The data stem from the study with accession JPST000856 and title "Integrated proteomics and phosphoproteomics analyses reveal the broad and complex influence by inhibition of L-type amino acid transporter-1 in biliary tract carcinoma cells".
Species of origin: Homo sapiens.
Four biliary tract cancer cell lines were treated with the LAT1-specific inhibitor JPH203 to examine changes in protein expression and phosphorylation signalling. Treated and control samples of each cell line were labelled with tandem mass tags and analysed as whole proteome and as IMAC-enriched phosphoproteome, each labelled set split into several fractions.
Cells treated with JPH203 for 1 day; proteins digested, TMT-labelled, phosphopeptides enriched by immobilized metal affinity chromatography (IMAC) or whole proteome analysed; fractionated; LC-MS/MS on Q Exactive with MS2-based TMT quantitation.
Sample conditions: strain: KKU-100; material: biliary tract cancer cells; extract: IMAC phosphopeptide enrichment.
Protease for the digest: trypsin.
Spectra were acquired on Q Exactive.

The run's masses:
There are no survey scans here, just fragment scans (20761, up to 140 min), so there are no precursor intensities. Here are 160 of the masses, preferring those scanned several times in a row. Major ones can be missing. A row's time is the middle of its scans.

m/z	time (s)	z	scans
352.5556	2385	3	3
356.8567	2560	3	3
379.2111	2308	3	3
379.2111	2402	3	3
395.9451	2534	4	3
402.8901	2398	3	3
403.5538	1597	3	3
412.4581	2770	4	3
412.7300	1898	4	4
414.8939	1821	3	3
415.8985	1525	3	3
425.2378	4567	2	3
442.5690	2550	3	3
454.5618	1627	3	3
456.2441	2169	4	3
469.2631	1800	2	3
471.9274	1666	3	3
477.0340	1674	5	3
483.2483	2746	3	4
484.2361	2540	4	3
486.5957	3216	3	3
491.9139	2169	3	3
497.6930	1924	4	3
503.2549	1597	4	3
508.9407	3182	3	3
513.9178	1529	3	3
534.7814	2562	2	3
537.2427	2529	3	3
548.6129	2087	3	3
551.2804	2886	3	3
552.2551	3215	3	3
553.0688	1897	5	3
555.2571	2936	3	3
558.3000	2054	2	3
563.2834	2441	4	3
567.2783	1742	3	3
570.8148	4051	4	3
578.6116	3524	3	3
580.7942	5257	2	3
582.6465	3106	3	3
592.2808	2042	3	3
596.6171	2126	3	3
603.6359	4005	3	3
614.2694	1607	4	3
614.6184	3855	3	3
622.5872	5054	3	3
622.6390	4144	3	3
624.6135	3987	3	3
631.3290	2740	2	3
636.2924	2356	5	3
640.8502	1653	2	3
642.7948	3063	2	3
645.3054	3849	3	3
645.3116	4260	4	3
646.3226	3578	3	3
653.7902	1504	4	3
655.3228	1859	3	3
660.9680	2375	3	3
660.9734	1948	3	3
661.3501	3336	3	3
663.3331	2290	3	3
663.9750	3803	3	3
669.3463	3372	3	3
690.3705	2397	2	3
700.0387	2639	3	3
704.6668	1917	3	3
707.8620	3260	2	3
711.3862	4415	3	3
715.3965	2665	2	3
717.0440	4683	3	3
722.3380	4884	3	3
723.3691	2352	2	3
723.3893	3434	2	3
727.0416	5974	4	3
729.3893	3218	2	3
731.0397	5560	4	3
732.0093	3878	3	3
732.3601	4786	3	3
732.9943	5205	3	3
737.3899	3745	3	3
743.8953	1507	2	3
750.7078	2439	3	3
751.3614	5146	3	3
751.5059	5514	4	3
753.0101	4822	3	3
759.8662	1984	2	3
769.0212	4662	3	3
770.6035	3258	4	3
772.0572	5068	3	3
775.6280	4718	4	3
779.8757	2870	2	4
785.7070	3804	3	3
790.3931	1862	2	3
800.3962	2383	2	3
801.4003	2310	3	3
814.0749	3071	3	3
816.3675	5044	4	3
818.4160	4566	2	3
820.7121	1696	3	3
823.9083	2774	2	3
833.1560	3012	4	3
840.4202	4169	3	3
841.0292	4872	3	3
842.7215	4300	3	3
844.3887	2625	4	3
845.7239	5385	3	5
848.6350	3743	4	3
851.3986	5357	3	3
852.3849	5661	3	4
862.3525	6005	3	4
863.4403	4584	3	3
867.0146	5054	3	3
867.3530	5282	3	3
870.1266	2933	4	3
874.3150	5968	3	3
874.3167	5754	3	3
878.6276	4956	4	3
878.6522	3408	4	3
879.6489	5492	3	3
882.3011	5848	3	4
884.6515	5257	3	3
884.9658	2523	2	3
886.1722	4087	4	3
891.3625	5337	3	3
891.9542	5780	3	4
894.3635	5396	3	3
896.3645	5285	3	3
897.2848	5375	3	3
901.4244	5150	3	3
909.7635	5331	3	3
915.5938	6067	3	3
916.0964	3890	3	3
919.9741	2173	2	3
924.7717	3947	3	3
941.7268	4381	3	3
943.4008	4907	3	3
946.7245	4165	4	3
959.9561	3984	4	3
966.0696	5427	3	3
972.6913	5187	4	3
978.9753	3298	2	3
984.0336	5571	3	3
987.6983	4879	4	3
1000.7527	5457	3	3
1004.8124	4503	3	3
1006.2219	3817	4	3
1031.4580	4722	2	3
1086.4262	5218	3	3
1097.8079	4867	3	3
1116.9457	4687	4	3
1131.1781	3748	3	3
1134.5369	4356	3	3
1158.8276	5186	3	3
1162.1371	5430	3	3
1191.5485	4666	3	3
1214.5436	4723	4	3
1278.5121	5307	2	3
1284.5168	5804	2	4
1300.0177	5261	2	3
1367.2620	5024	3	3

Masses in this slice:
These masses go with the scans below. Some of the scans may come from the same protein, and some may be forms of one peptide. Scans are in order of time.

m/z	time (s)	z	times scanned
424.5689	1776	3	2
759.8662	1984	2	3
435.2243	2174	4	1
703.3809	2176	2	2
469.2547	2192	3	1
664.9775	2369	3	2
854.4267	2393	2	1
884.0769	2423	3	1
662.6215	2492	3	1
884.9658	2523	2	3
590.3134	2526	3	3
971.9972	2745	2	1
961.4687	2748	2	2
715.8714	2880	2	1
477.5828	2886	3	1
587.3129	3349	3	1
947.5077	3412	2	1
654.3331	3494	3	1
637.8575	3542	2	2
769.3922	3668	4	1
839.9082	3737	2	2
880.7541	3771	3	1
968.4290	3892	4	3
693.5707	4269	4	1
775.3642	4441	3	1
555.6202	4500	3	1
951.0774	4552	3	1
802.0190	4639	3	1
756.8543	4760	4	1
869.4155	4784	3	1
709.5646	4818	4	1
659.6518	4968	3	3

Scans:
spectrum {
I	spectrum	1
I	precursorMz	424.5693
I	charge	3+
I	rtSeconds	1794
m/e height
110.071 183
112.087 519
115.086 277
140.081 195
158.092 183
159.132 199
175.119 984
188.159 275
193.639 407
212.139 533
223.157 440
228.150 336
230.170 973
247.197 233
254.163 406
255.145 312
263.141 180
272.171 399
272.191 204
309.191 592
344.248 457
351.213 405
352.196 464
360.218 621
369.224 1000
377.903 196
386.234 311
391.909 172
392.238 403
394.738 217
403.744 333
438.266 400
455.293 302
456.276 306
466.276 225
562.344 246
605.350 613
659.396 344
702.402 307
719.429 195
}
Rank 1: (tmt)-RPRS(ph)PPPR
Probability correct: 0.99
Close rivals: none
Protein: Prickle planar cell polarity protein 3 (PRICKLE3, O43900)
Peak labels: y(1) 175.119, y(2) 272.171, y(3) 369.224, y(4) 466.276, b(1)^2 193.639, y(1)-17 158.092, y(2)-17 255.145, y(3)-18 351.213, y(3)-17 352.196, precursor-98^3 391.909, imm(R-17) 112.087, intact tag 230.170

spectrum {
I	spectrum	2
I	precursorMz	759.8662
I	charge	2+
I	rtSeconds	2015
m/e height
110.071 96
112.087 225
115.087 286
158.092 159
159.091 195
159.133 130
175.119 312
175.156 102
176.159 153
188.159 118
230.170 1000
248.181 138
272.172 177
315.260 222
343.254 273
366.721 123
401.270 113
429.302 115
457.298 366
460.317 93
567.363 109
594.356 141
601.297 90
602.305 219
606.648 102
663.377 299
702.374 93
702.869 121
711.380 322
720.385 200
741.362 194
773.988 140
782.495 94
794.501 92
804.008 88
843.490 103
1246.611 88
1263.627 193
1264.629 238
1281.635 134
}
Rank 1: (tmt)-LNHS(ph)PPQSSSR
Probability correct: 0.75
Close rivals: (tmt)-LNHSPPQSSS(ph)R (0.10); (tmt)-LNHSPPQS(ph)SSR (0.10); (tmt)-LNHSPPQSS(ph)SR (0.05)
Protein: RNA-binding protein 26 (RBM26, Q5T8P6)
Peak labels, assuming the first: y(1) 175.119, b(1) 343.254, b(2) 457.298, b(3) 594.356, y(1)-17 158.092, y(7)-17 741.362, b(4)-98 663.377, a(1) 315.260, a(2) 429.302, imm(H) 110.071, imm(R-17) 112.087, intact tag 230.170

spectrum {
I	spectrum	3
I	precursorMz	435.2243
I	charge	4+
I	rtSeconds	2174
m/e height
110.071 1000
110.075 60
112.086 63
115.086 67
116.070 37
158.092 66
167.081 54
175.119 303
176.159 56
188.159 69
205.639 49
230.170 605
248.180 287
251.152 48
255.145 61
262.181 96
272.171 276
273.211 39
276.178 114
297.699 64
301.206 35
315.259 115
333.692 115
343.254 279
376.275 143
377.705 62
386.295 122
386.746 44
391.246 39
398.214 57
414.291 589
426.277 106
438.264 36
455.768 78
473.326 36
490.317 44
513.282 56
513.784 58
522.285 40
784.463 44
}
Rank 1: (tmt)-LAHDEM(ox)K(tmt)S(ph)PR
Probability correct: 0.99
Close rivals: none
Protein: Thyroid hormone receptor-associated protein 3 (THRAP3, Q9Y2W1)
Peak labels: y(1) 175.119, y(2) 272.171, b(1) 343.254, b(2) 414.291, b(3)^2 276.178, b(4)^2 333.692, b(5)^2 398.214, y(1)-17 158.092, y(2)-17 255.145, a(1) 315.259, a(2) 386.295, imm(H) 110.071, imm(R-17) 112.086, intact tag 230.170

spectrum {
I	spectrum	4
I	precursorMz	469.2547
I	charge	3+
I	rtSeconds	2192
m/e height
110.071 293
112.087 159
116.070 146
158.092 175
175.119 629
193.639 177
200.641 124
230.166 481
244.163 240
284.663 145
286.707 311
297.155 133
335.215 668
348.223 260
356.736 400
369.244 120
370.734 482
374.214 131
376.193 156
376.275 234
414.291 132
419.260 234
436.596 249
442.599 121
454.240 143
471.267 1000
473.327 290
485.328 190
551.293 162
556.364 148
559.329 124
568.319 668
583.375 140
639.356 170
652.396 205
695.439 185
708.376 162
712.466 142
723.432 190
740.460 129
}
Rank 1: (tmt)-RTLS(ph)APPAQR
Probability correct: 0.99
Close rivals: none
Protein: Prickle planar cell polarity protein 3 (PRICKLE3, O43900)
Peak labels: y(1) 175.119, y(3) 374.214, y(4) 471.267, y(5) 568.319, y(5)^2 284.663, y(6) 639.356, b(1)^2 193.639, b(2)^2 244.163, y(1)-17 158.092, y(4)-17 454.240, y(5)-17 551.293, y(7)-98 708.376, b(3)-17 583.375, b(4)-98^2 335.215, b(5)-98 740.460, b(5)-98^2 370.734, b(6)-98^2 419.260, precursor-98^3 436.596, PAQ internal 297.155, imm(R-17) 112.087

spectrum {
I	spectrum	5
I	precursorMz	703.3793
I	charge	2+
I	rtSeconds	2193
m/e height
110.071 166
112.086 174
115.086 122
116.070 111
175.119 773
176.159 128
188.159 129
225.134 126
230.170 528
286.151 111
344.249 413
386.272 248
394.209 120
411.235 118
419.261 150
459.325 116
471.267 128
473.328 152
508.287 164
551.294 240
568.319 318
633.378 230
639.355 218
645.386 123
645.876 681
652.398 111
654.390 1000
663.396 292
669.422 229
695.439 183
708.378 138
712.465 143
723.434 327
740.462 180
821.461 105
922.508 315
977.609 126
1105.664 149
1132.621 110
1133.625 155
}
The same neutral mass as scan 4, in a different charge state and at about the same time. Shared peaks include scan 4's y(1), y(4), y(5) and y(6).
Rank 1: (tmt)-RTLS(ph)APPAQR
Probability correct: 0.99
Close rivals: none
Protein: Prickle planar cell polarity protein 3 (PRICKLE3, O43900)
Peak labels: y(1) 175.119, y(4) 471.267, y(5) 568.319, y(6) 639.355, b(1) 386.272, y(2)-17 286.151, y(5)-17 551.294, y(7)-98 708.378, y(8)-98 821.461, y(8)-98^2 411.235, y(9)-98 922.508, b(4)-98 669.422, b(5)-98 740.462, b(6)-98^2 419.261, a(2) 459.325, precursor-98^2 654.390, PPAQ internal 394.209, imm(R-17) 112.086, intact tag 230.170

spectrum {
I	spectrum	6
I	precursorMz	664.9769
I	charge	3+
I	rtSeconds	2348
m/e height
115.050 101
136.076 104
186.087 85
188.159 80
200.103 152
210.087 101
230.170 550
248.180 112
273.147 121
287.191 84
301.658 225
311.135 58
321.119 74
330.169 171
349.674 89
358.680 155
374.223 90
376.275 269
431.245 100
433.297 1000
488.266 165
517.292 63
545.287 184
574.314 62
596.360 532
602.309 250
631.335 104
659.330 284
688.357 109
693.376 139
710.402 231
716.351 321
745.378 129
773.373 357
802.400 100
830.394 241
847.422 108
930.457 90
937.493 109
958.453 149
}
Rank 1: (tmt)-GSGGGGGGGGQGS(ph)TNYGK(tmt)
Probability correct: 0.75
Close rivals: (tmt)-GSGGGGGGGGQGST(ph)NYGK(tmt) (0.20)
Protein: Isoform 3 of Heterogeneous nuclear ribonucleoprotein A/B (HNRNPAB, Q99729-3)
Peak labels, assuming the first: y(1) 376.275, y(2) 433.297, y(3) 596.360, y(4) 710.402, b(1) 287.191, b(2) 374.223, b(3) 431.245, b(4) 488.266, b(5) 545.287, b(6) 602.309, b(7) 659.330, b(8) 716.351, b(9) 773.373, b(10) 830.394, b(11) 958.453, y(4)-17 693.376, y(7)-98 937.493, a(5) 517.292, a(6) 574.314, a(7) 631.335, a(8) 688.357, a(9) 745.378, a(10) 802.400, a(11) 930.457, GG internal 115.050, GQ internal 186.087, imm(Y) 136.076, intact tag 230.170

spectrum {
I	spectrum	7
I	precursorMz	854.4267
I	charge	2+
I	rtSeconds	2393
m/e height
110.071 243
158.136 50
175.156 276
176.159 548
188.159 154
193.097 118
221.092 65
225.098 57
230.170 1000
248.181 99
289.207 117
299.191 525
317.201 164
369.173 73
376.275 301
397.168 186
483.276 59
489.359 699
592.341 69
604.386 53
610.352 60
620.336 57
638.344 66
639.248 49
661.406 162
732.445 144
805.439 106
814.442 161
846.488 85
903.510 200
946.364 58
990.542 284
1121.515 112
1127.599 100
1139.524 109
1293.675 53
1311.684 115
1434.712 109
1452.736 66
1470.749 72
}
Rank 1: (tmt)-S(ph)PSHSGNAGDLK(tmt)
Probability correct: 0.99
Close rivals: none
Protein: Protein bicaudal C homolog 1 (BICC1, Q9H694)
Peak labels: y(1) 376.275, y(2) 489.359, y(3) 604.386, y(4) 661.406, y(5) 732.445, y(6) 846.488, y(7) 903.510, y(8) 990.542, y(9) 1127.599, y(11) 1311.684, b(1) 397.168, y(11)-18 1293.675, b(3)-98 483.276, b(4)-98 620.336, b(10)-98 1121.515, a(1) 369.173, precursor-98^2 805.439, SH internal 225.098, imm(H) 110.071, intact tag 230.170

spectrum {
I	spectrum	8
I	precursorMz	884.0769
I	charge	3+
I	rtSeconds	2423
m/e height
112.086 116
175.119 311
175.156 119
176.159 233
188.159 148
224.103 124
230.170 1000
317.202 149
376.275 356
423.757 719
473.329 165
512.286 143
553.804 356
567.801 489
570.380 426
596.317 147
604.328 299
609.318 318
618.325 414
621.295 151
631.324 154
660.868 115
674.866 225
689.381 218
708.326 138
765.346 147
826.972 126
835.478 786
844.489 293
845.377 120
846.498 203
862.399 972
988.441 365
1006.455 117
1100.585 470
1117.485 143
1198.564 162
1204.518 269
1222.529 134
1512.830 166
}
Rank 1: (tmt)-SK(tmt)GDC(cam)QTLSEGS(ph)PGSSQSGSR
Probability correct: 0.98
Close rivals: none
Protein: E3 ubiquitin-protein ligase TRIM37 (TRIM37, O94972)
Peak labels: y(1) 175.119, y(6) 621.295, y(7) 708.326, y(8) 765.346, y(9) 862.399, b(1) 317.202, b(4) 846.498, b(4)^2 423.757, b(6)^2 567.801, b(7)^2 618.325, b(8)^2 674.866, y(9)-17 845.377, y(11)-98 988.441, y(12)-98 1117.485, y(13)-98 1204.518, b(7)-18^2 609.318, b(15)-18^2 1006.455, imm(R-17) 112.086, intact tag 230.170

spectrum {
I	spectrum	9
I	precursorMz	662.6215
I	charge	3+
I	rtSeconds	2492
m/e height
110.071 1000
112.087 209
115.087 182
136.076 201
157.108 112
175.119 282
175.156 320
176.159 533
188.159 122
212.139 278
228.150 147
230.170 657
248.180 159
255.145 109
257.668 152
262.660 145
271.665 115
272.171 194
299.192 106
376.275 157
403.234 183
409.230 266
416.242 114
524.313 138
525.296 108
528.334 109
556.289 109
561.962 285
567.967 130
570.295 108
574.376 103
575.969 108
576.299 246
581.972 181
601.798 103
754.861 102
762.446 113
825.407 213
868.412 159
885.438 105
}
Rank 1: (tmt)-S(ph)RS(ph)PMHYM(ox)YRPR
Probability correct: 0.30
Close rivals: (tmt)-S(ph)RSPMHY(ph)M(ox)YRPR (0.30); (tmt)-S(ph)RSPMHYM(ox)Y(ph)RPR (0.15); (tmt)-SRS(ph)PM(ox)HY(ph)MYRPR (0.05)
Protein: Zinc finger protein 638 (ZNF638, Q14966), if the peptide is right
Peak labels, assuming the first: y(1) 175.119, y(2) 272.171, y(1)-18 157.108, y(2)-17 255.145, b(2)-98^2 228.150, imm(H) 110.071, imm(R-17) 112.087, imm(Y) 136.076, intact tag 230.170

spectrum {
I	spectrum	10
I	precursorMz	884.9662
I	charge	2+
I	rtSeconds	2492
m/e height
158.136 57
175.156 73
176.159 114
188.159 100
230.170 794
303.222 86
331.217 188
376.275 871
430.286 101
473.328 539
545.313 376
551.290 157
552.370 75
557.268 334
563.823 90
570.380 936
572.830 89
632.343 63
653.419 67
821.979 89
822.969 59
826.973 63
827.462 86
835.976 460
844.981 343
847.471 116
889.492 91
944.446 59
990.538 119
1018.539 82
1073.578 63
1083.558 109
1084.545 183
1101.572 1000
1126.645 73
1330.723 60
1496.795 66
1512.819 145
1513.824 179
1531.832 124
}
Rank 1: (tmt)-TVN(deam)S(ph)TRETPPK(tmt)
Probability correct: 0.85
Close rivals: none
Protein: Heterochromatin protein 1-binding protein 3 (HP1BP3, Q5SSJ5)
Peak labels: y(1) 376.275, y(2) 473.328, y(3) 570.380, b(1) 331.217, b(2) 430.286, b(3) 545.313, y(3)-18 552.370, y(4)-18 653.419, y(8)-98 1126.645, y(8)-98^2 563.823, b(8)-98 1101.572, b(8)-98^2 551.290, a(1) 303.222, precursor-98^2 835.976, intact tag 230.170

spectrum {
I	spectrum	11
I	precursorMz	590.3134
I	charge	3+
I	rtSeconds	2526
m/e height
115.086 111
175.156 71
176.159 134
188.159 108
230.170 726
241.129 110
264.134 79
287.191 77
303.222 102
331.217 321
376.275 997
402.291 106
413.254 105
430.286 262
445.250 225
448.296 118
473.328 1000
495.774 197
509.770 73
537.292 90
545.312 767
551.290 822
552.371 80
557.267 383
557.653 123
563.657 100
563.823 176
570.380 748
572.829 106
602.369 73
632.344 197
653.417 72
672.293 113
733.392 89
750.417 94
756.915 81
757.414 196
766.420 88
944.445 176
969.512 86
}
Same neutral mass as scan 10, at another charge. Recurring here: scan 10's b(1), b(2), b(3), y(1), y(2) and y(3).
Rank 1: (tmt)-TVN(deam)S(ph)TRETPPK(tmt)
Probability correct: 0.80
Close rivals: none
Protein: Heterochromatin protein 1-binding protein 3 (HP1BP3, Q5SSJ5), if the peptide is right
Peak labels: y(1) 376.275, y(2) 473.328, y(3) 570.380, b(1) 331.217, b(2) 430.286, b(3) 545.312, y(3)-18 552.371, y(4)-18 653.417, y(8)-98^2 563.823, b(8)-98^2 551.290, a(1) 303.222, a(2) 402.291, precursor-98^3 557.653, intact tag 230.170

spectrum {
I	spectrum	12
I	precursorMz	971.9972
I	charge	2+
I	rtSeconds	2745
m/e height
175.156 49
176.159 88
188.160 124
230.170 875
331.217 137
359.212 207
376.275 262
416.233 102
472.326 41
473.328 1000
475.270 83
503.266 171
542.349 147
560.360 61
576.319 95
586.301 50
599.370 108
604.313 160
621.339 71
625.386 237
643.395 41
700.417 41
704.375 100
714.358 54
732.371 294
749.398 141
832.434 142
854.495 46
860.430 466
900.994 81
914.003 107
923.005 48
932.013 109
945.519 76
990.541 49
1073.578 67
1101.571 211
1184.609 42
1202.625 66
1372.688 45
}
Rank 1: (tmt)-EGSTQQLQTTS(ph)PK(tmt)
Probability correct: 0.75
Close rivals: (tmt)-EGSTQQLQTT(ph)SPK(tmt) (0.25)
Protein: RNA-binding protein 26 (RBM26, Q5T8P6)
Peak labels, assuming the first: y(1) 376.275, y(2) 473.328, b(1) 359.212, b(2) 416.233, b(3) 503.266, b(4) 604.313, b(5) 732.371, b(6) 860.430, b(8) 1101.571, b(9) 1202.625, y(3)-98 542.349, y(4)-98 643.395, b(4)-18 586.301, b(5)-18 714.358, b(9)-18 1184.609, b(11)-98 1372.688, a(1) 331.217, a(3) 475.270, a(4) 576.319, a(5) 704.375, a(6) 832.434, a(8) 1073.578, precursor-98^2 923.005, intact tag 230.170

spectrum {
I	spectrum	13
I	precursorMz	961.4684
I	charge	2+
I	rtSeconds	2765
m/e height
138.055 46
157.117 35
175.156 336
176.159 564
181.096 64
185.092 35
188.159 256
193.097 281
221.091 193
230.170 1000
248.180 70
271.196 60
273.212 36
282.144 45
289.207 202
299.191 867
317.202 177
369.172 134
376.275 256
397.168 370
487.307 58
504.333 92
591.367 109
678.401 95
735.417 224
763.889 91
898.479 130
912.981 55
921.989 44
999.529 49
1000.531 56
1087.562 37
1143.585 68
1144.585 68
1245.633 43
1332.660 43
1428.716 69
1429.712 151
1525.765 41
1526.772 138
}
Rank 1: (tmt)-S(ph)PPSTGSTYGSSQK(tmt)
Probability correct: 0.99
Close rivals: none
Protein: Thyroid hormone receptor-associated protein 3 (THRAP3, Q9Y2W1)
Peak labels: y(1) 376.275, y(2) 504.333, y(3) 591.367, y(4) 678.401, y(5) 735.417, y(6) 898.479, y(7) 999.529, y(9) 1143.585, y(12) 1428.716, y(13) 1525.765, b(1) 397.168, y(2)-17 487.307, a(1) 369.172, PPS internal 282.144, intact tag 230.170, y(7) isotope 1000.531, y(9) isotope 1144.585

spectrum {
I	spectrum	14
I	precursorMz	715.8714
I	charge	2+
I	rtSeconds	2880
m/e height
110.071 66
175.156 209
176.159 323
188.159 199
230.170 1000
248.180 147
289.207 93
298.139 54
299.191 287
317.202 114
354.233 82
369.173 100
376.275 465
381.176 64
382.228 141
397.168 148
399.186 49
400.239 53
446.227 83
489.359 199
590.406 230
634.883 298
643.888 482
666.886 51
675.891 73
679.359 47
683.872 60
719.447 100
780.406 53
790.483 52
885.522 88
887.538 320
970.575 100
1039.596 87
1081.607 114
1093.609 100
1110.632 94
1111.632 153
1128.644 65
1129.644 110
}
Rank 1: (tmt)-S(ph)M(ox)PAETIK(tmt)
Probability correct: 0.99
Close rivals: none
Protein: Protein bicaudal C homolog 1 (BICC1, Q9H694)
Peak labels: y(1) 376.275, y(2) 489.359, y(3) 590.406, y(4) 719.447, y(5) 790.483, y(6) 887.538, b(1) 397.168, y(7)-64 970.575, b(2)-98 446.227, a(1) 369.173, precursor-98^2 666.886, precursor-64^2 683.872, PAE internal 298.139, PAET internal 399.186, intact tag 230.170

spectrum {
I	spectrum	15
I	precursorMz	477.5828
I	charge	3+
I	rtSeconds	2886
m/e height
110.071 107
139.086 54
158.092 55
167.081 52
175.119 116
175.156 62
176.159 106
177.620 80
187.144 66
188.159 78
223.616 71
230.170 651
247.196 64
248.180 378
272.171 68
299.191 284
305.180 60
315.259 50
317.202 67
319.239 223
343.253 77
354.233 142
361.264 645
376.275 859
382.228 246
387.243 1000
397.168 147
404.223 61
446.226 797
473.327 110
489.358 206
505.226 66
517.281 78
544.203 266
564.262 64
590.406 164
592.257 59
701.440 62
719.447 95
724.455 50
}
The same neutral mass as scan 14, in a different charge state and at about the same time. Shared peaks include scan 14's b(1), y(1), y(2), y(3) and y(4).
Rank 1: (tmt)-S(ph)M(ox)PAETIK(tmt)
Probability correct: 0.99
Close rivals: none
Protein: Protein bicaudal C homolog 1 (BICC1, Q9H694)
Peak labels: y(1) 376.275, y(2) 489.358, y(3) 590.406, y(4) 719.447, b(1) 397.168, b(2) 544.203, y(4)-18 701.440, b(2)-98 446.226, intact tag 230.170

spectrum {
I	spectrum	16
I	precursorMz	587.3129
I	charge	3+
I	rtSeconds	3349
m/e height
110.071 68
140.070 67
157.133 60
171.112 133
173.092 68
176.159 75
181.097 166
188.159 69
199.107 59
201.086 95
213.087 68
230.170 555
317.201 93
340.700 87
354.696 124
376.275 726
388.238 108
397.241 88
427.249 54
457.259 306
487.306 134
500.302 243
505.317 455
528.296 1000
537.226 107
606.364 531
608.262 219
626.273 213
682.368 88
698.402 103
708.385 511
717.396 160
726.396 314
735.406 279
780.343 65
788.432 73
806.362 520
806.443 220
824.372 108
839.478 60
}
Rank 1: no reliable match

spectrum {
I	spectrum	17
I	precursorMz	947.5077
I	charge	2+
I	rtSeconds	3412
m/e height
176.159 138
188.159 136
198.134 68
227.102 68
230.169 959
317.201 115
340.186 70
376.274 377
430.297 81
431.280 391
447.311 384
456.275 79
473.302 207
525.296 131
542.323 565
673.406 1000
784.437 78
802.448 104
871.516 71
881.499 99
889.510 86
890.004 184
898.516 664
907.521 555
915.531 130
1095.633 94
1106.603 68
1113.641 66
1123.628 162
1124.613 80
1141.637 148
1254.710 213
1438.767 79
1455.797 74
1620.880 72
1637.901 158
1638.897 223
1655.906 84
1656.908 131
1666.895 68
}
Rank 1: (tmt)-SRS(ph)PLELEPEAK(tmt)
Probability correct: 0.99
Close rivals: none
Protein: DNA damage-binding protein 2 (DDB2, Q92466)
Peak labels: y(1) 376.274, y(2) 447.311, y(4) 673.406, y(5) 802.448, y(6) 915.531, y(9) 1254.710, b(1) 317.201, b(2) 473.302, y(5)-18 784.437, b(2)-17 456.275, b(3)-98 542.323, b(6)-98 881.499, b(8)-98 1123.628, precursor-98^2 898.516, EP internal 227.102, PLE internal 340.186, intact tag 230.169

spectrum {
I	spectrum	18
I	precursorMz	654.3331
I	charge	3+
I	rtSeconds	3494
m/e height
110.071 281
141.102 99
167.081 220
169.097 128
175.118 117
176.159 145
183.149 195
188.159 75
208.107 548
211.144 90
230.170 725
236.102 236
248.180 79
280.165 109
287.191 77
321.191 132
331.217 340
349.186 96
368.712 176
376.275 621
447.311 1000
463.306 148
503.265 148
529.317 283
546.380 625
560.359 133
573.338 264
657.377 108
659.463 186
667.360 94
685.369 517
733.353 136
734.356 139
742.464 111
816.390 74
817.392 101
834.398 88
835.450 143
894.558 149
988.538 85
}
Rank 1: (tmt)-TPTSS(ph)PASS(ph)PLVAK(tmt)
Probability correct: 0.60
Close rivals: (tmt)-TPTSS(ph)PAS(ph)SPLVAK(tmt) (0.15); (tmt)-TPTS(ph)SPASS(ph)PLVAK(tmt) (0.15)
Protein: Ribosomal RNA processing protein 1 homolog B (RRP1B, Q14684)
Peak labels, assuming the first: y(1) 376.275, y(2) 447.311, y(3) 546.380, y(4) 659.463, b(1) 331.217, b(3) 529.317, b(5)-98 685.369, intact tag 230.170

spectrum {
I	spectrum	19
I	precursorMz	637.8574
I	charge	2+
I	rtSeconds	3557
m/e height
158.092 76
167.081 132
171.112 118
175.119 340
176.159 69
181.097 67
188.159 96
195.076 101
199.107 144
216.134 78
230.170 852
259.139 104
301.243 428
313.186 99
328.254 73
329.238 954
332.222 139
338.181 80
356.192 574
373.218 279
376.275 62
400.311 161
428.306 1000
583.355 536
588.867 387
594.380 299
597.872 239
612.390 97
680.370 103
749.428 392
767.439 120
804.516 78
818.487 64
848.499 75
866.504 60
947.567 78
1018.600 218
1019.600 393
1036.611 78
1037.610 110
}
Rank 1: unidentified

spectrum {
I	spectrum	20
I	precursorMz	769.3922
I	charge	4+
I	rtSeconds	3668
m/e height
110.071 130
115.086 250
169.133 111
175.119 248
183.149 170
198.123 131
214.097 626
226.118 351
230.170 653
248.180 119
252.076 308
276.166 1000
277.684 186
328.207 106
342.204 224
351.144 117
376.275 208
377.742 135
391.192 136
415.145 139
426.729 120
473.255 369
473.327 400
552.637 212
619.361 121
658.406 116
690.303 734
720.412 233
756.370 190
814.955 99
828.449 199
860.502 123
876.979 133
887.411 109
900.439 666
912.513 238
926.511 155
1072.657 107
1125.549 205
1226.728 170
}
Rank 1: (tmt)-RVS(ph)EVEEEK(tmt)EPVPQPLPSDDTR
Probability correct: 0.90
Close rivals: none
Protein: U4/U6.U5 tri-snRNP-associated protein 1 (SART1, O43290)
Peak labels: y(1) 175.119, y(2) 276.166, y(3) 391.192, y(6) 690.303, y(8) 900.439, y(10) 1125.549, b(3)-98^2 277.684, b(4)-98^2 342.204, b(10)-98^2 828.449, b(11)-98^2 876.979, b(12)-98^2 926.511, PSDD internal 415.145, intact tag 230.170

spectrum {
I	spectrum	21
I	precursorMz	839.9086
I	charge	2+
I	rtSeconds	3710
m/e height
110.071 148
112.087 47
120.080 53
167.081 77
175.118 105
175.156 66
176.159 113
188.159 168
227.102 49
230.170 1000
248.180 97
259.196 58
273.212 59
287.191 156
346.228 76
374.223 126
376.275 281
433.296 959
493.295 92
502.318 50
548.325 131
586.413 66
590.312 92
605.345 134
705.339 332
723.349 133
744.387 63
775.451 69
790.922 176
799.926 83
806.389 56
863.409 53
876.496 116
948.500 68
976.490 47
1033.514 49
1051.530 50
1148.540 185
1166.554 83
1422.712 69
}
Rank 1: (tmt)-GSFS(ph)DTGLGDGK(tmt)
Probability correct: 0.70
Close rivals: (tmt)-GSFSDT(ph)GLGDGK(tmt) (0.30)
Protein: Thyroid hormone receptor-associated protein 3 (THRAP3, Q9Y2W1)
Peak labels, assuming the first: y(1) 376.275, y(2) 433.296, y(3) 548.325, y(4) 605.345, y(6) 775.451, y(7) 876.496, b(1) 287.191, b(2) 374.223, b(4)-98 590.312, b(5)-98 705.339, b(6)-98 806.389, b(7)-98 863.409, b(8)-98 976.490, b(9)-98 1033.514, b(10)-98 1148.540, a(1) 259.196, a(2) 346.228, a(3) 493.295, precursor-98^2 790.922, imm(F) 120.080, intact tag 230.170

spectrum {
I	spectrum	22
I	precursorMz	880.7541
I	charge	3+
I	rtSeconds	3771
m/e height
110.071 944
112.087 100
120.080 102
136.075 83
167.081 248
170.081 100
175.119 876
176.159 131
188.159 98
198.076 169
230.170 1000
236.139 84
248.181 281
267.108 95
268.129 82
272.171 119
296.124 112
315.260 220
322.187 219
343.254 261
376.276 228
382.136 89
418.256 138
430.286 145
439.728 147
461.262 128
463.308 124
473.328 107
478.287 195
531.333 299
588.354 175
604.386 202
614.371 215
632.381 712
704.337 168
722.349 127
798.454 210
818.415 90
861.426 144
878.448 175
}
Rank 1: (tmt)-LSTTPS(ph)PTSSLHEDGVEDFRR
Probability correct: 0.65
Close rivals: (tmt)-LSTTPSPTS(ph)SLHEDGVEDFRR (0.10); (tmt)-LSTTPSPTSS(ph)LHEDGVEDFRR (0.10); (tmt)-LSTTPSPT(ph)SSLHEDGVEDFRR (0.05)
Protein: TOX high mobility group box family member 4 (TOX4, O94842)
Peak labels, assuming the first: y(1) 175.119, y(3) 478.287, y(7) 878.448, y(7)^2 439.728, b(1) 343.254, b(2) 430.286, b(3) 531.333, b(4) 632.381, y(3)-17 461.262, y(7)-17 861.426, b(4)-18 614.371, b(6)-98 798.454, a(1) 315.260, a(4) 604.386, HE internal 267.108, HED internal 382.136, imm(H) 110.071, imm(R-17) 112.087, imm(F) 120.080, intact tag 230.170

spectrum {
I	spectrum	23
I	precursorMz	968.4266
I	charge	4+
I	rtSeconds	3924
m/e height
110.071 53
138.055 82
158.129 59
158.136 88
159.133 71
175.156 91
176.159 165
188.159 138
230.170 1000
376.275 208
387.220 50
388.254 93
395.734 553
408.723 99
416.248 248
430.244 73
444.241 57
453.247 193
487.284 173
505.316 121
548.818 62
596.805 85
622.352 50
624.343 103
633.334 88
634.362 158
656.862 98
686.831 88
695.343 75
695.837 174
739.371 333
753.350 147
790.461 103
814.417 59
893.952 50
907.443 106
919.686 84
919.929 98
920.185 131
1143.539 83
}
Rank 1: (tmt)-WAHDK(tmt)FS(ph)GEEGEIEDDES(ph)GTENREEK(tmt)
Probability correct: 0.65
Close rivals: (tmt)-WAHDK(tmt)FS(ph)GEEGEIEDDESGT(ph)ENREEK(tmt) (0.35)
Protein: Thyroid hormone receptor-associated protein 3 (THRAP3, Q9Y2W1)
Peak labels, assuming the first: y(1) 376.275, y(2) 505.316, y(3) 634.362, y(4) 790.461, y(4)^2 395.734, b(1) 416.248, b(2) 487.284, b(3) 624.343, b(4) 739.371, b(5)^2 548.818, b(6)^2 622.352, y(4)-17^2 387.220, y(5)-17^2 444.241, y(10)-98^2 695.343, b(7)-98^2 656.862, b(10)-98^2 814.417, b(12)-98^2 907.443, b(16)-98^2 1143.539, a(1) 388.254, imm(H) 110.071, intact tag 230.170

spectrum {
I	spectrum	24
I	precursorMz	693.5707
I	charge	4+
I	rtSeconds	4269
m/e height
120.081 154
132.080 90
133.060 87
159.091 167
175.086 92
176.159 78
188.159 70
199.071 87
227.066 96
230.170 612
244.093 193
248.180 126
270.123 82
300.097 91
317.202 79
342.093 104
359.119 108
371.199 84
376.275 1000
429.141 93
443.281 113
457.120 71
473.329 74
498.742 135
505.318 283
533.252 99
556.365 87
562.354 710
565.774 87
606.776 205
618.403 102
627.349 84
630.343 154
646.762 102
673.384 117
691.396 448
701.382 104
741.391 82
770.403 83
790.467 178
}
Rank 1: (tmt)-LM(ox)HNAS(ph)DSEVDQDDVVEWK(tmt)
Probability correct: 0.85
Close rivals: (tmt)-LM(ox)HNASDS(ph)EVDQDDVVEWK(tmt) (0.05)
Protein: Activity-dependent neuroprotector homeobox protein (ADNP, Q9H2P0)
Peak labels, assuming the first: y(1) 376.275, y(2) 562.354, y(3) 691.396, y(4) 790.467, b(3) 627.349, b(4) 741.391, b(4)^2 371.199, y(3)-18 673.384, b(7)-98^2 498.742, b(9)-98^2 606.776, b(9)-18^2 646.762, DQ internal 244.093, DQD internal 359.119, imm(W) 159.091, intact tag 230.170

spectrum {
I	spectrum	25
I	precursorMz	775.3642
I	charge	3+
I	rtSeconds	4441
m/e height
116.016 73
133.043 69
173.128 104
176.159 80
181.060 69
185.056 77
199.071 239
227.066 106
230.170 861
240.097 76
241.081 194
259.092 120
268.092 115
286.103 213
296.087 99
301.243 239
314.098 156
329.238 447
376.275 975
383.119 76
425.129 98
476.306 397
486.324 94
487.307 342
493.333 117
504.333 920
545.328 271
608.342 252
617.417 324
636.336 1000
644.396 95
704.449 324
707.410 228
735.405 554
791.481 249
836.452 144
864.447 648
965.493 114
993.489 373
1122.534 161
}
Rank 1: (tmt)-VFC(cam)VEEEDS(ph)ESSLQK(tmt)
Probability correct: 0.98
Close rivals: none
Protein: Ribosomal RNA processing protein 1 homolog B (RRP1B, Q14684)
Peak labels: y(1) 376.275, y(2) 504.333, y(3) 617.417, y(4) 704.449, y(5) 791.481, b(1) 329.238, b(2) 476.306, b(3) 636.336, b(4) 735.405, b(5) 864.447, b(6) 993.489, b(7) 1122.534, y(2)-18 486.324, y(2)-17 487.307, a(1) 301.243, a(3) 608.342, a(4) 707.410, a(5) 836.452, a(6) 965.493, EE-18 internal 241.081, EE internal 259.092, imm(C(cam)) 133.043, intact tag 230.170

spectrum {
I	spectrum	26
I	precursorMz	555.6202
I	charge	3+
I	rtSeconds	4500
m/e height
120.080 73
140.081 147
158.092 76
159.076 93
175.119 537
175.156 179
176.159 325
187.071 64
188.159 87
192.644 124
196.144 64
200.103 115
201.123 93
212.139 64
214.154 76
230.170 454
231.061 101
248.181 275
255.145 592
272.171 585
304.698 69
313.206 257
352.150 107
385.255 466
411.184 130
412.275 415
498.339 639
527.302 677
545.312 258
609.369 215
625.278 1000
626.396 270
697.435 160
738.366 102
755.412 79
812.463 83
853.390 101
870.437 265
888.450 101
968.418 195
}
Rank 1: (tmt)-T(ph)VDIDDAQILPR
Probability correct: 0.99
Close rivals: none
Protein: Ral GTPase-activating protein subunit alpha-1 (RALGAPA1, Q6GYQ0)
Peak labels: y(1) 175.119, y(2) 272.171, y(3) 385.255, y(4) 498.339, y(5) 626.396, y(6) 697.435, y(7) 812.463, b(1) 411.184, b(3) 625.278, b(4) 738.366, b(5) 853.390, b(6) 968.418, y(1)-17 158.092, y(2)-17 255.145, y(5)-17 609.369, b(2)-98 412.275, b(3)-98 527.302, b(5)-98 755.412, b(6)-98 870.437, DA-28 internal 159.076, DA internal 187.071, AQ internal 200.103, DD internal 231.061, intact tag 230.170

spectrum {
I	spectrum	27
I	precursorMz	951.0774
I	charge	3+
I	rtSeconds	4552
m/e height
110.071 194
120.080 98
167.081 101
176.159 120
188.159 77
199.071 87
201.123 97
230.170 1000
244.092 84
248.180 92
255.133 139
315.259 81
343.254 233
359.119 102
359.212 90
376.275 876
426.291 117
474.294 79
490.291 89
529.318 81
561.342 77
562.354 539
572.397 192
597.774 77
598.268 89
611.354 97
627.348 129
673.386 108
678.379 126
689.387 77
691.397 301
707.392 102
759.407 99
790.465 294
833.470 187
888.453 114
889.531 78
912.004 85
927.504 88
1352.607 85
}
Relative to scan 24, this peptide measures about 79.96 Da heavier. Recurring here: scan 24's b(3), y(1), y(2), y(3) and y(4).
Rank 1: (tmt)-LM(ox)HNAS(ph)DS(ph)EVDQDDVVEWK(tmt)
Probability correct: 0.90
Close rivals: none
Protein: Activity-dependent neuroprotector homeobox protein (ADNP, Q9H2P0)
Peak labels: y(1) 376.275, y(2) 562.354, y(3) 691.397, y(4) 790.465, y(5) 889.531, b(1) 343.254, b(2) 490.291, b(3) 627.348, y(3)-18 673.386, b(2)-64 426.291, a(1) 315.259, DQ internal 244.092, DQD internal 359.119, imm(H) 110.071, intact tag 230.170

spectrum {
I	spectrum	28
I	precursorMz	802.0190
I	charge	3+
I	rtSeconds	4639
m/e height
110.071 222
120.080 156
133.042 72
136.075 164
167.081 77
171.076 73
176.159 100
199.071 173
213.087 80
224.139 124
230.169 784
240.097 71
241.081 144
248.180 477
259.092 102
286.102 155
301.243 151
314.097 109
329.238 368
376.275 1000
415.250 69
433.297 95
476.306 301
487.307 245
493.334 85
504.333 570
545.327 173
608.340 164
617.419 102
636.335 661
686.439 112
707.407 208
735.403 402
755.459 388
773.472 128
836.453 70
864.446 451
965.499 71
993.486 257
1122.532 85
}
Against scan 25, this peptide measures about 79.96 Da heavier. The peaks in common include that scan's b(3), b(4), b(5), b(6), b(7), y(1), y(2) and y(3).
Rank 1: (tmt)-VFC(cam)VEEEDS(ph)ESS(ph)LQK(tmt)
Probability correct: 0.70
Close rivals: (tmt)-VFC(cam)VEEEDS(ph)ES(ph)SLQK(tmt) (0.25)
Protein: Ribosomal RNA processing protein 1 homolog B (RRP1B, Q14684)
Peak labels, assuming the first: y(1) 376.275, y(2) 504.333, y(3) 617.419, b(1) 329.238, b(2) 476.306, b(3) 636.335, b(4) 735.403, b(5) 864.446, b(6) 993.486, b(7) 1122.532, y(2)-17 487.307, y(4)-98 686.439, y(5)-98 773.472, a(1) 301.243, a(3) 608.340, a(4) 707.407, a(5) 836.453, a(6) 965.499, EE-18 internal 241.081, EE internal 259.092, imm(F) 120.080, imm(C(cam)) 133.042, intact tag 230.169

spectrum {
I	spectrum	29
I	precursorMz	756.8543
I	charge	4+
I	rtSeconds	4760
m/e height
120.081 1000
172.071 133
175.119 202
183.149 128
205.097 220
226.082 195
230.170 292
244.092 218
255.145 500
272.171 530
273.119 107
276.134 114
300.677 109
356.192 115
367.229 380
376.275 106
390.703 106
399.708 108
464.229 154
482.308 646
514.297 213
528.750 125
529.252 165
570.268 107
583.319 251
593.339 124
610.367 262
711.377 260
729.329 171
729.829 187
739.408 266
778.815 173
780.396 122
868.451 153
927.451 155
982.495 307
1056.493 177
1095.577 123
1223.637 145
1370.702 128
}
Rank 1: (tmt)-HFS(ph)QSEETGNEVFGALNEEQPLPR
Probability correct: 0.95
Close rivals: none
Protein: Ral GTPase-activating protein subunit alpha-1 (RALGAPA1, Q6GYQ0)
Peak labels: y(1) 175.119, y(2) 272.171, y(4) 482.308, y(5) 610.367, y(6) 739.408, y(7) 868.451, y(8) 982.495, y(9) 1095.577, y(11) 1223.637, y(12) 1370.702, b(1) 367.229, b(2) 514.297, y(2)-17 255.145, y(5)-17 593.339, b(3)-98 583.319, b(4)-98 711.377, b(4)-98^2 356.192, b(5)-98^2 399.708, b(6)-98 927.451, b(6)-98^2 464.229, b(7)-98 1056.493, b(7)-98^2 528.750, b(11)-98^2 729.329, GN internal 172.071, FG internal 205.097, NE-18 internal 226.082, NE internal 244.092, TGN internal 273.119, FGA internal 276.134, imm(F) 120.081, intact tag 230.170, b(11)-98^2 isotope 729.829

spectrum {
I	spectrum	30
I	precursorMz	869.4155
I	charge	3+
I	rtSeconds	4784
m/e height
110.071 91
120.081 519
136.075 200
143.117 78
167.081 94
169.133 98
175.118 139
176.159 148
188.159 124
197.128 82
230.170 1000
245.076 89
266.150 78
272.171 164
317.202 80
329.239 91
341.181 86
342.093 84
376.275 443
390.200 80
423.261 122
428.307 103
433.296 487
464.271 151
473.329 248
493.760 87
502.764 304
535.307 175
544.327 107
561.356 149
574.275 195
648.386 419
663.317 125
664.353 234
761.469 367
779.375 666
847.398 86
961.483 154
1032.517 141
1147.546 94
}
Rank 1: (tmt)-SFAEDIS(ph)ADEDDQILSQGK(tmt)
Probability correct: 0.99
Close rivals: none
Protein: Ribosomal RNA processing protein 1 homolog B (RRP1B, Q14684)
Peak labels: y(1) 376.275, y(2) 433.296, y(3) 561.356, y(4) 648.386, y(5) 761.469, b(1) 317.202, b(2) 464.271, b(3) 535.307, b(4) 664.353, b(5) 779.375, y(3)-17 544.327, b(7)-98 961.483, b(8)-98 1032.517, b(9)-98 1147.546, ED internal 245.076, imm(F) 120.081, intact tag 230.170

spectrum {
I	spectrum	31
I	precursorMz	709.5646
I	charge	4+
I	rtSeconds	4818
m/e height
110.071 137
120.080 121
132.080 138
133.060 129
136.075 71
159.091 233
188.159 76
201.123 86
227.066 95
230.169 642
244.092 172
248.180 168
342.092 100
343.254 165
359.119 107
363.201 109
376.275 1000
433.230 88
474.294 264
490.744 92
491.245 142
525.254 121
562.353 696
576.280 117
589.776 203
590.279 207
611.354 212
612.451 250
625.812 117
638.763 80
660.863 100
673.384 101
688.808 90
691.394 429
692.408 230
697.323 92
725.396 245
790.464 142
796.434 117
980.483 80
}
Against scan 27, this peptide measures about 15.98 Da lighter. Recurring here: scan 27's b(1), y(1), y(2), y(3) and y(4). Shifted by that mass: that scan's b(3) to 611.354.
Rank 1: (tmt)-LMHNAS(ph)DS(ph)EVDQDDVVEWK(tmt)
Probability correct: 0.99
Close rivals: none
Protein: Activity-dependent neuroprotector homeobox protein (ADNP, Q9H2P0)
Peak labels: y(1) 376.275, y(2) 562.353, y(3) 691.394, y(4) 790.464, b(1) 343.254, b(2) 474.294, b(3) 611.354, b(4) 725.396, b(4)^2 363.201, b(5) 796.434, y(3)-18 673.384, b(6)-98^2 433.230, b(7)-98 980.483, b(7)-98^2 490.744, b(9)-98^2 638.763, DQ internal 244.092, DQD internal 359.119, imm(H) 110.071, imm(W) 159.091, intact tag 230.169

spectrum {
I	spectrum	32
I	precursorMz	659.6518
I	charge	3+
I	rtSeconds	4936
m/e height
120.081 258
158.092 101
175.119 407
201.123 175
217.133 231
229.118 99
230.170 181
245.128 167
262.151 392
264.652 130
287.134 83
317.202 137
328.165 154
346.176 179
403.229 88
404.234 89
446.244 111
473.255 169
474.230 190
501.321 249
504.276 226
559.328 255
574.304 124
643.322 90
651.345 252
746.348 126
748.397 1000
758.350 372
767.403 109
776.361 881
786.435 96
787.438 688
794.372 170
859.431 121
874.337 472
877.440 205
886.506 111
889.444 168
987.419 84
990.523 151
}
Rank 1: (tmt)-SSS(ph)TSDILEPFTVER
Probability correct: 0.60
Close rivals: (tmt)-SSST(ph)SDILEPFTVER (0.20); (tmt)-SSSTS(ph)DILEPFTVER (0.15)
Protein: Ral GTPase-activating protein subunit alpha-1 (RALGAPA1, Q6GYQ0)
Peak labels, assuming the first: y(1) 175.119, y(3) 403.229, y(4) 504.276, y(5) 651.345, y(6) 748.397, y(7) 877.440, y(8) 990.523, b(1) 317.202, b(2) 404.234, b(6) 874.337, b(7) 987.419, y(1)-17 158.092, y(2)-17 287.134, y(7)-18 859.431, b(3)-98 473.255, b(4)-98 574.304, b(6)-98 776.361, b(7)-98 889.444, TV internal 201.123, PF-28 internal 217.133, DI internal 229.118, PF internal 245.128, PFT-18 internal 328.165, PFT internal 346.176, imm(F) 120.081, intact tag 230.170

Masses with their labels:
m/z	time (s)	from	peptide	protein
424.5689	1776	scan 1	(tmt)-RPRS(ph)PPPR	PRICKLE3
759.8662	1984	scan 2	(tmt)-LNHS(ph)PPQSSSR (site uncertain)	RBM26
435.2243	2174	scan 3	(tmt)-LAHDEM(ox)K(tmt)S(ph)PR	THRAP3
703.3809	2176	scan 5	(tmt)-RTLS(ph)APPAQR	PRICKLE3
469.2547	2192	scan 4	(tmt)-RTLS(ph)APPAQR	PRICKLE3
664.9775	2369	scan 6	(tmt)-GSGGGGGGGGQGS(ph)TNYGK(tmt) (site uncertain)	HNRNPAB
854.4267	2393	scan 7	(tmt)-S(ph)PSHSGNAGDLK(tmt)	BICC1
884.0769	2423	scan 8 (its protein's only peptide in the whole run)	(tmt)-SK(tmt)GDC(cam)QTLSEGS(ph)PGSSQSGSR	TRIM37 (rests on one peptide)
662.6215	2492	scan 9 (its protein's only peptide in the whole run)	(tmt)-S(ph)RS(ph)PMHYM(ox)YRPR (only a guess)	ZNF638, if the peptide is right (rests on one peptide)
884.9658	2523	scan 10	(tmt)-TVN(deam)S(ph)TRETPPK(tmt)	HP1BP3
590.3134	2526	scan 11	(tmt)-TVN(deam)S(ph)TRETPPK(tmt) (uncertain)	HP1BP3, if the peptide is right
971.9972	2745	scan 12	(tmt)-EGSTQQLQTTS(ph)PK(tmt) (site uncertain)	RBM26
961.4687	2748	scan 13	(tmt)-S(ph)PPSTGSTYGSSQK(tmt)	THRAP3
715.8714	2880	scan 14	(tmt)-S(ph)M(ox)PAETIK(tmt)	BICC1
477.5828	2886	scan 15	(tmt)-S(ph)M(ox)PAETIK(tmt)	BICC1
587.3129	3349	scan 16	unknown	-
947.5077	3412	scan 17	(tmt)-SRS(ph)PLELEPEAK(tmt)	DDB2
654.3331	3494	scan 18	(tmt)-TPTSS(ph)PASS(ph)PLVAK(tmt) (site uncertain)	RRP1B
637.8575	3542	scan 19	unknown	-
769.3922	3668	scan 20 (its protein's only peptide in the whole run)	(tmt)-RVS(ph)EVEEEK(tmt)EPVPQPLPSDDTR	SART1 (rests on one peptide)
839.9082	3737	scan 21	(tmt)-GSFS(ph)DTGLGDGK(tmt) (site uncertain)	THRAP3
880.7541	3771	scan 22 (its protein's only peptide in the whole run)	(tmt)-LSTTPS(ph)PTSSLHEDGVEDFRR (site uncertain)	TOX4 (rests on one peptide)
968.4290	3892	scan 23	(tmt)-WAHDK(tmt)FS(ph)GEEGEIEDDES(ph)GTENREEK(tmt) (site uncertain)	THRAP3
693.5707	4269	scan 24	(tmt)-LM(ox)HNAS(ph)DSEVDQDDVVEWK(tmt) (site uncertain)	ADNP
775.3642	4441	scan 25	(tmt)-VFC(cam)VEEEDS(ph)ESSLQK(tmt)	RRP1B
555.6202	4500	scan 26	(tmt)-T(ph)VDIDDAQILPR	RALGAPA1
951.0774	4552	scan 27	(tmt)-LM(ox)HNAS(ph)DS(ph)EVDQDDVVEWK(tmt)	ADNP
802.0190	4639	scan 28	(tmt)-VFC(cam)VEEEDS(ph)ESS(ph)LQK(tmt) (site uncertain)	RRP1B
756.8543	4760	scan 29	(tmt)-HFS(ph)QSEETGNEVFGALNEEQPLPR	RALGAPA1
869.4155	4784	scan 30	(tmt)-SFAEDIS(ph)ADEDDQILSQGK(tmt)	RRP1B
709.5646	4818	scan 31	(tmt)-LMHNAS(ph)DS(ph)EVDQDDVVEWK(tmt)	ADNP
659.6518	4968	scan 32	(tmt)-SSS(ph)TSDILEPFTVER (site uncertain)	RALGAPA1

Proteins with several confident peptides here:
- Scans 1, 4 and 5: 2 peptides of Prickle planar cell polarity protein 3 (PRICKLE3, O43900). These scans cover residues 488-497 and 499-506 of its 615 residues.
- Scans 2 and 12: 2 peptides of RNA-binding protein 26 (RBM26, Q5T8P6). These scans cover residues 124-134 and 606-618 of its 1007 residues.
- Scans 3, 13, 21 and 23: 4 peptides of Thyroid hormone receptor-associated protein 3 (THRAP3, Q9Y2W1). These scans cover residues 320-333, 376-387, 691-700 and 922-947 of its 955 residues.
- Scans 7, 14 and 15: 2 peptides of Protein bicaudal C homolog 1 (BICC1, Q9H694). These scans cover residues 633-644 and 766-773 of its 974 residues.
- Scans 18, 25, 28 and 30: 3 peptides of Ribosomal RNA processing protein 1 homolog B (RRP1B, Q14684). These scans cover residues 344-362, 384-398 and 728-741 of its 758 residues.
- Scans 26, 29 and 32: 3 peptides of Ral GTPase-activating protein subunit alpha-1 (RALGAPA1, Q6GYQ0). These scans cover residues 754-765 and 771-809 of its 2036 residues.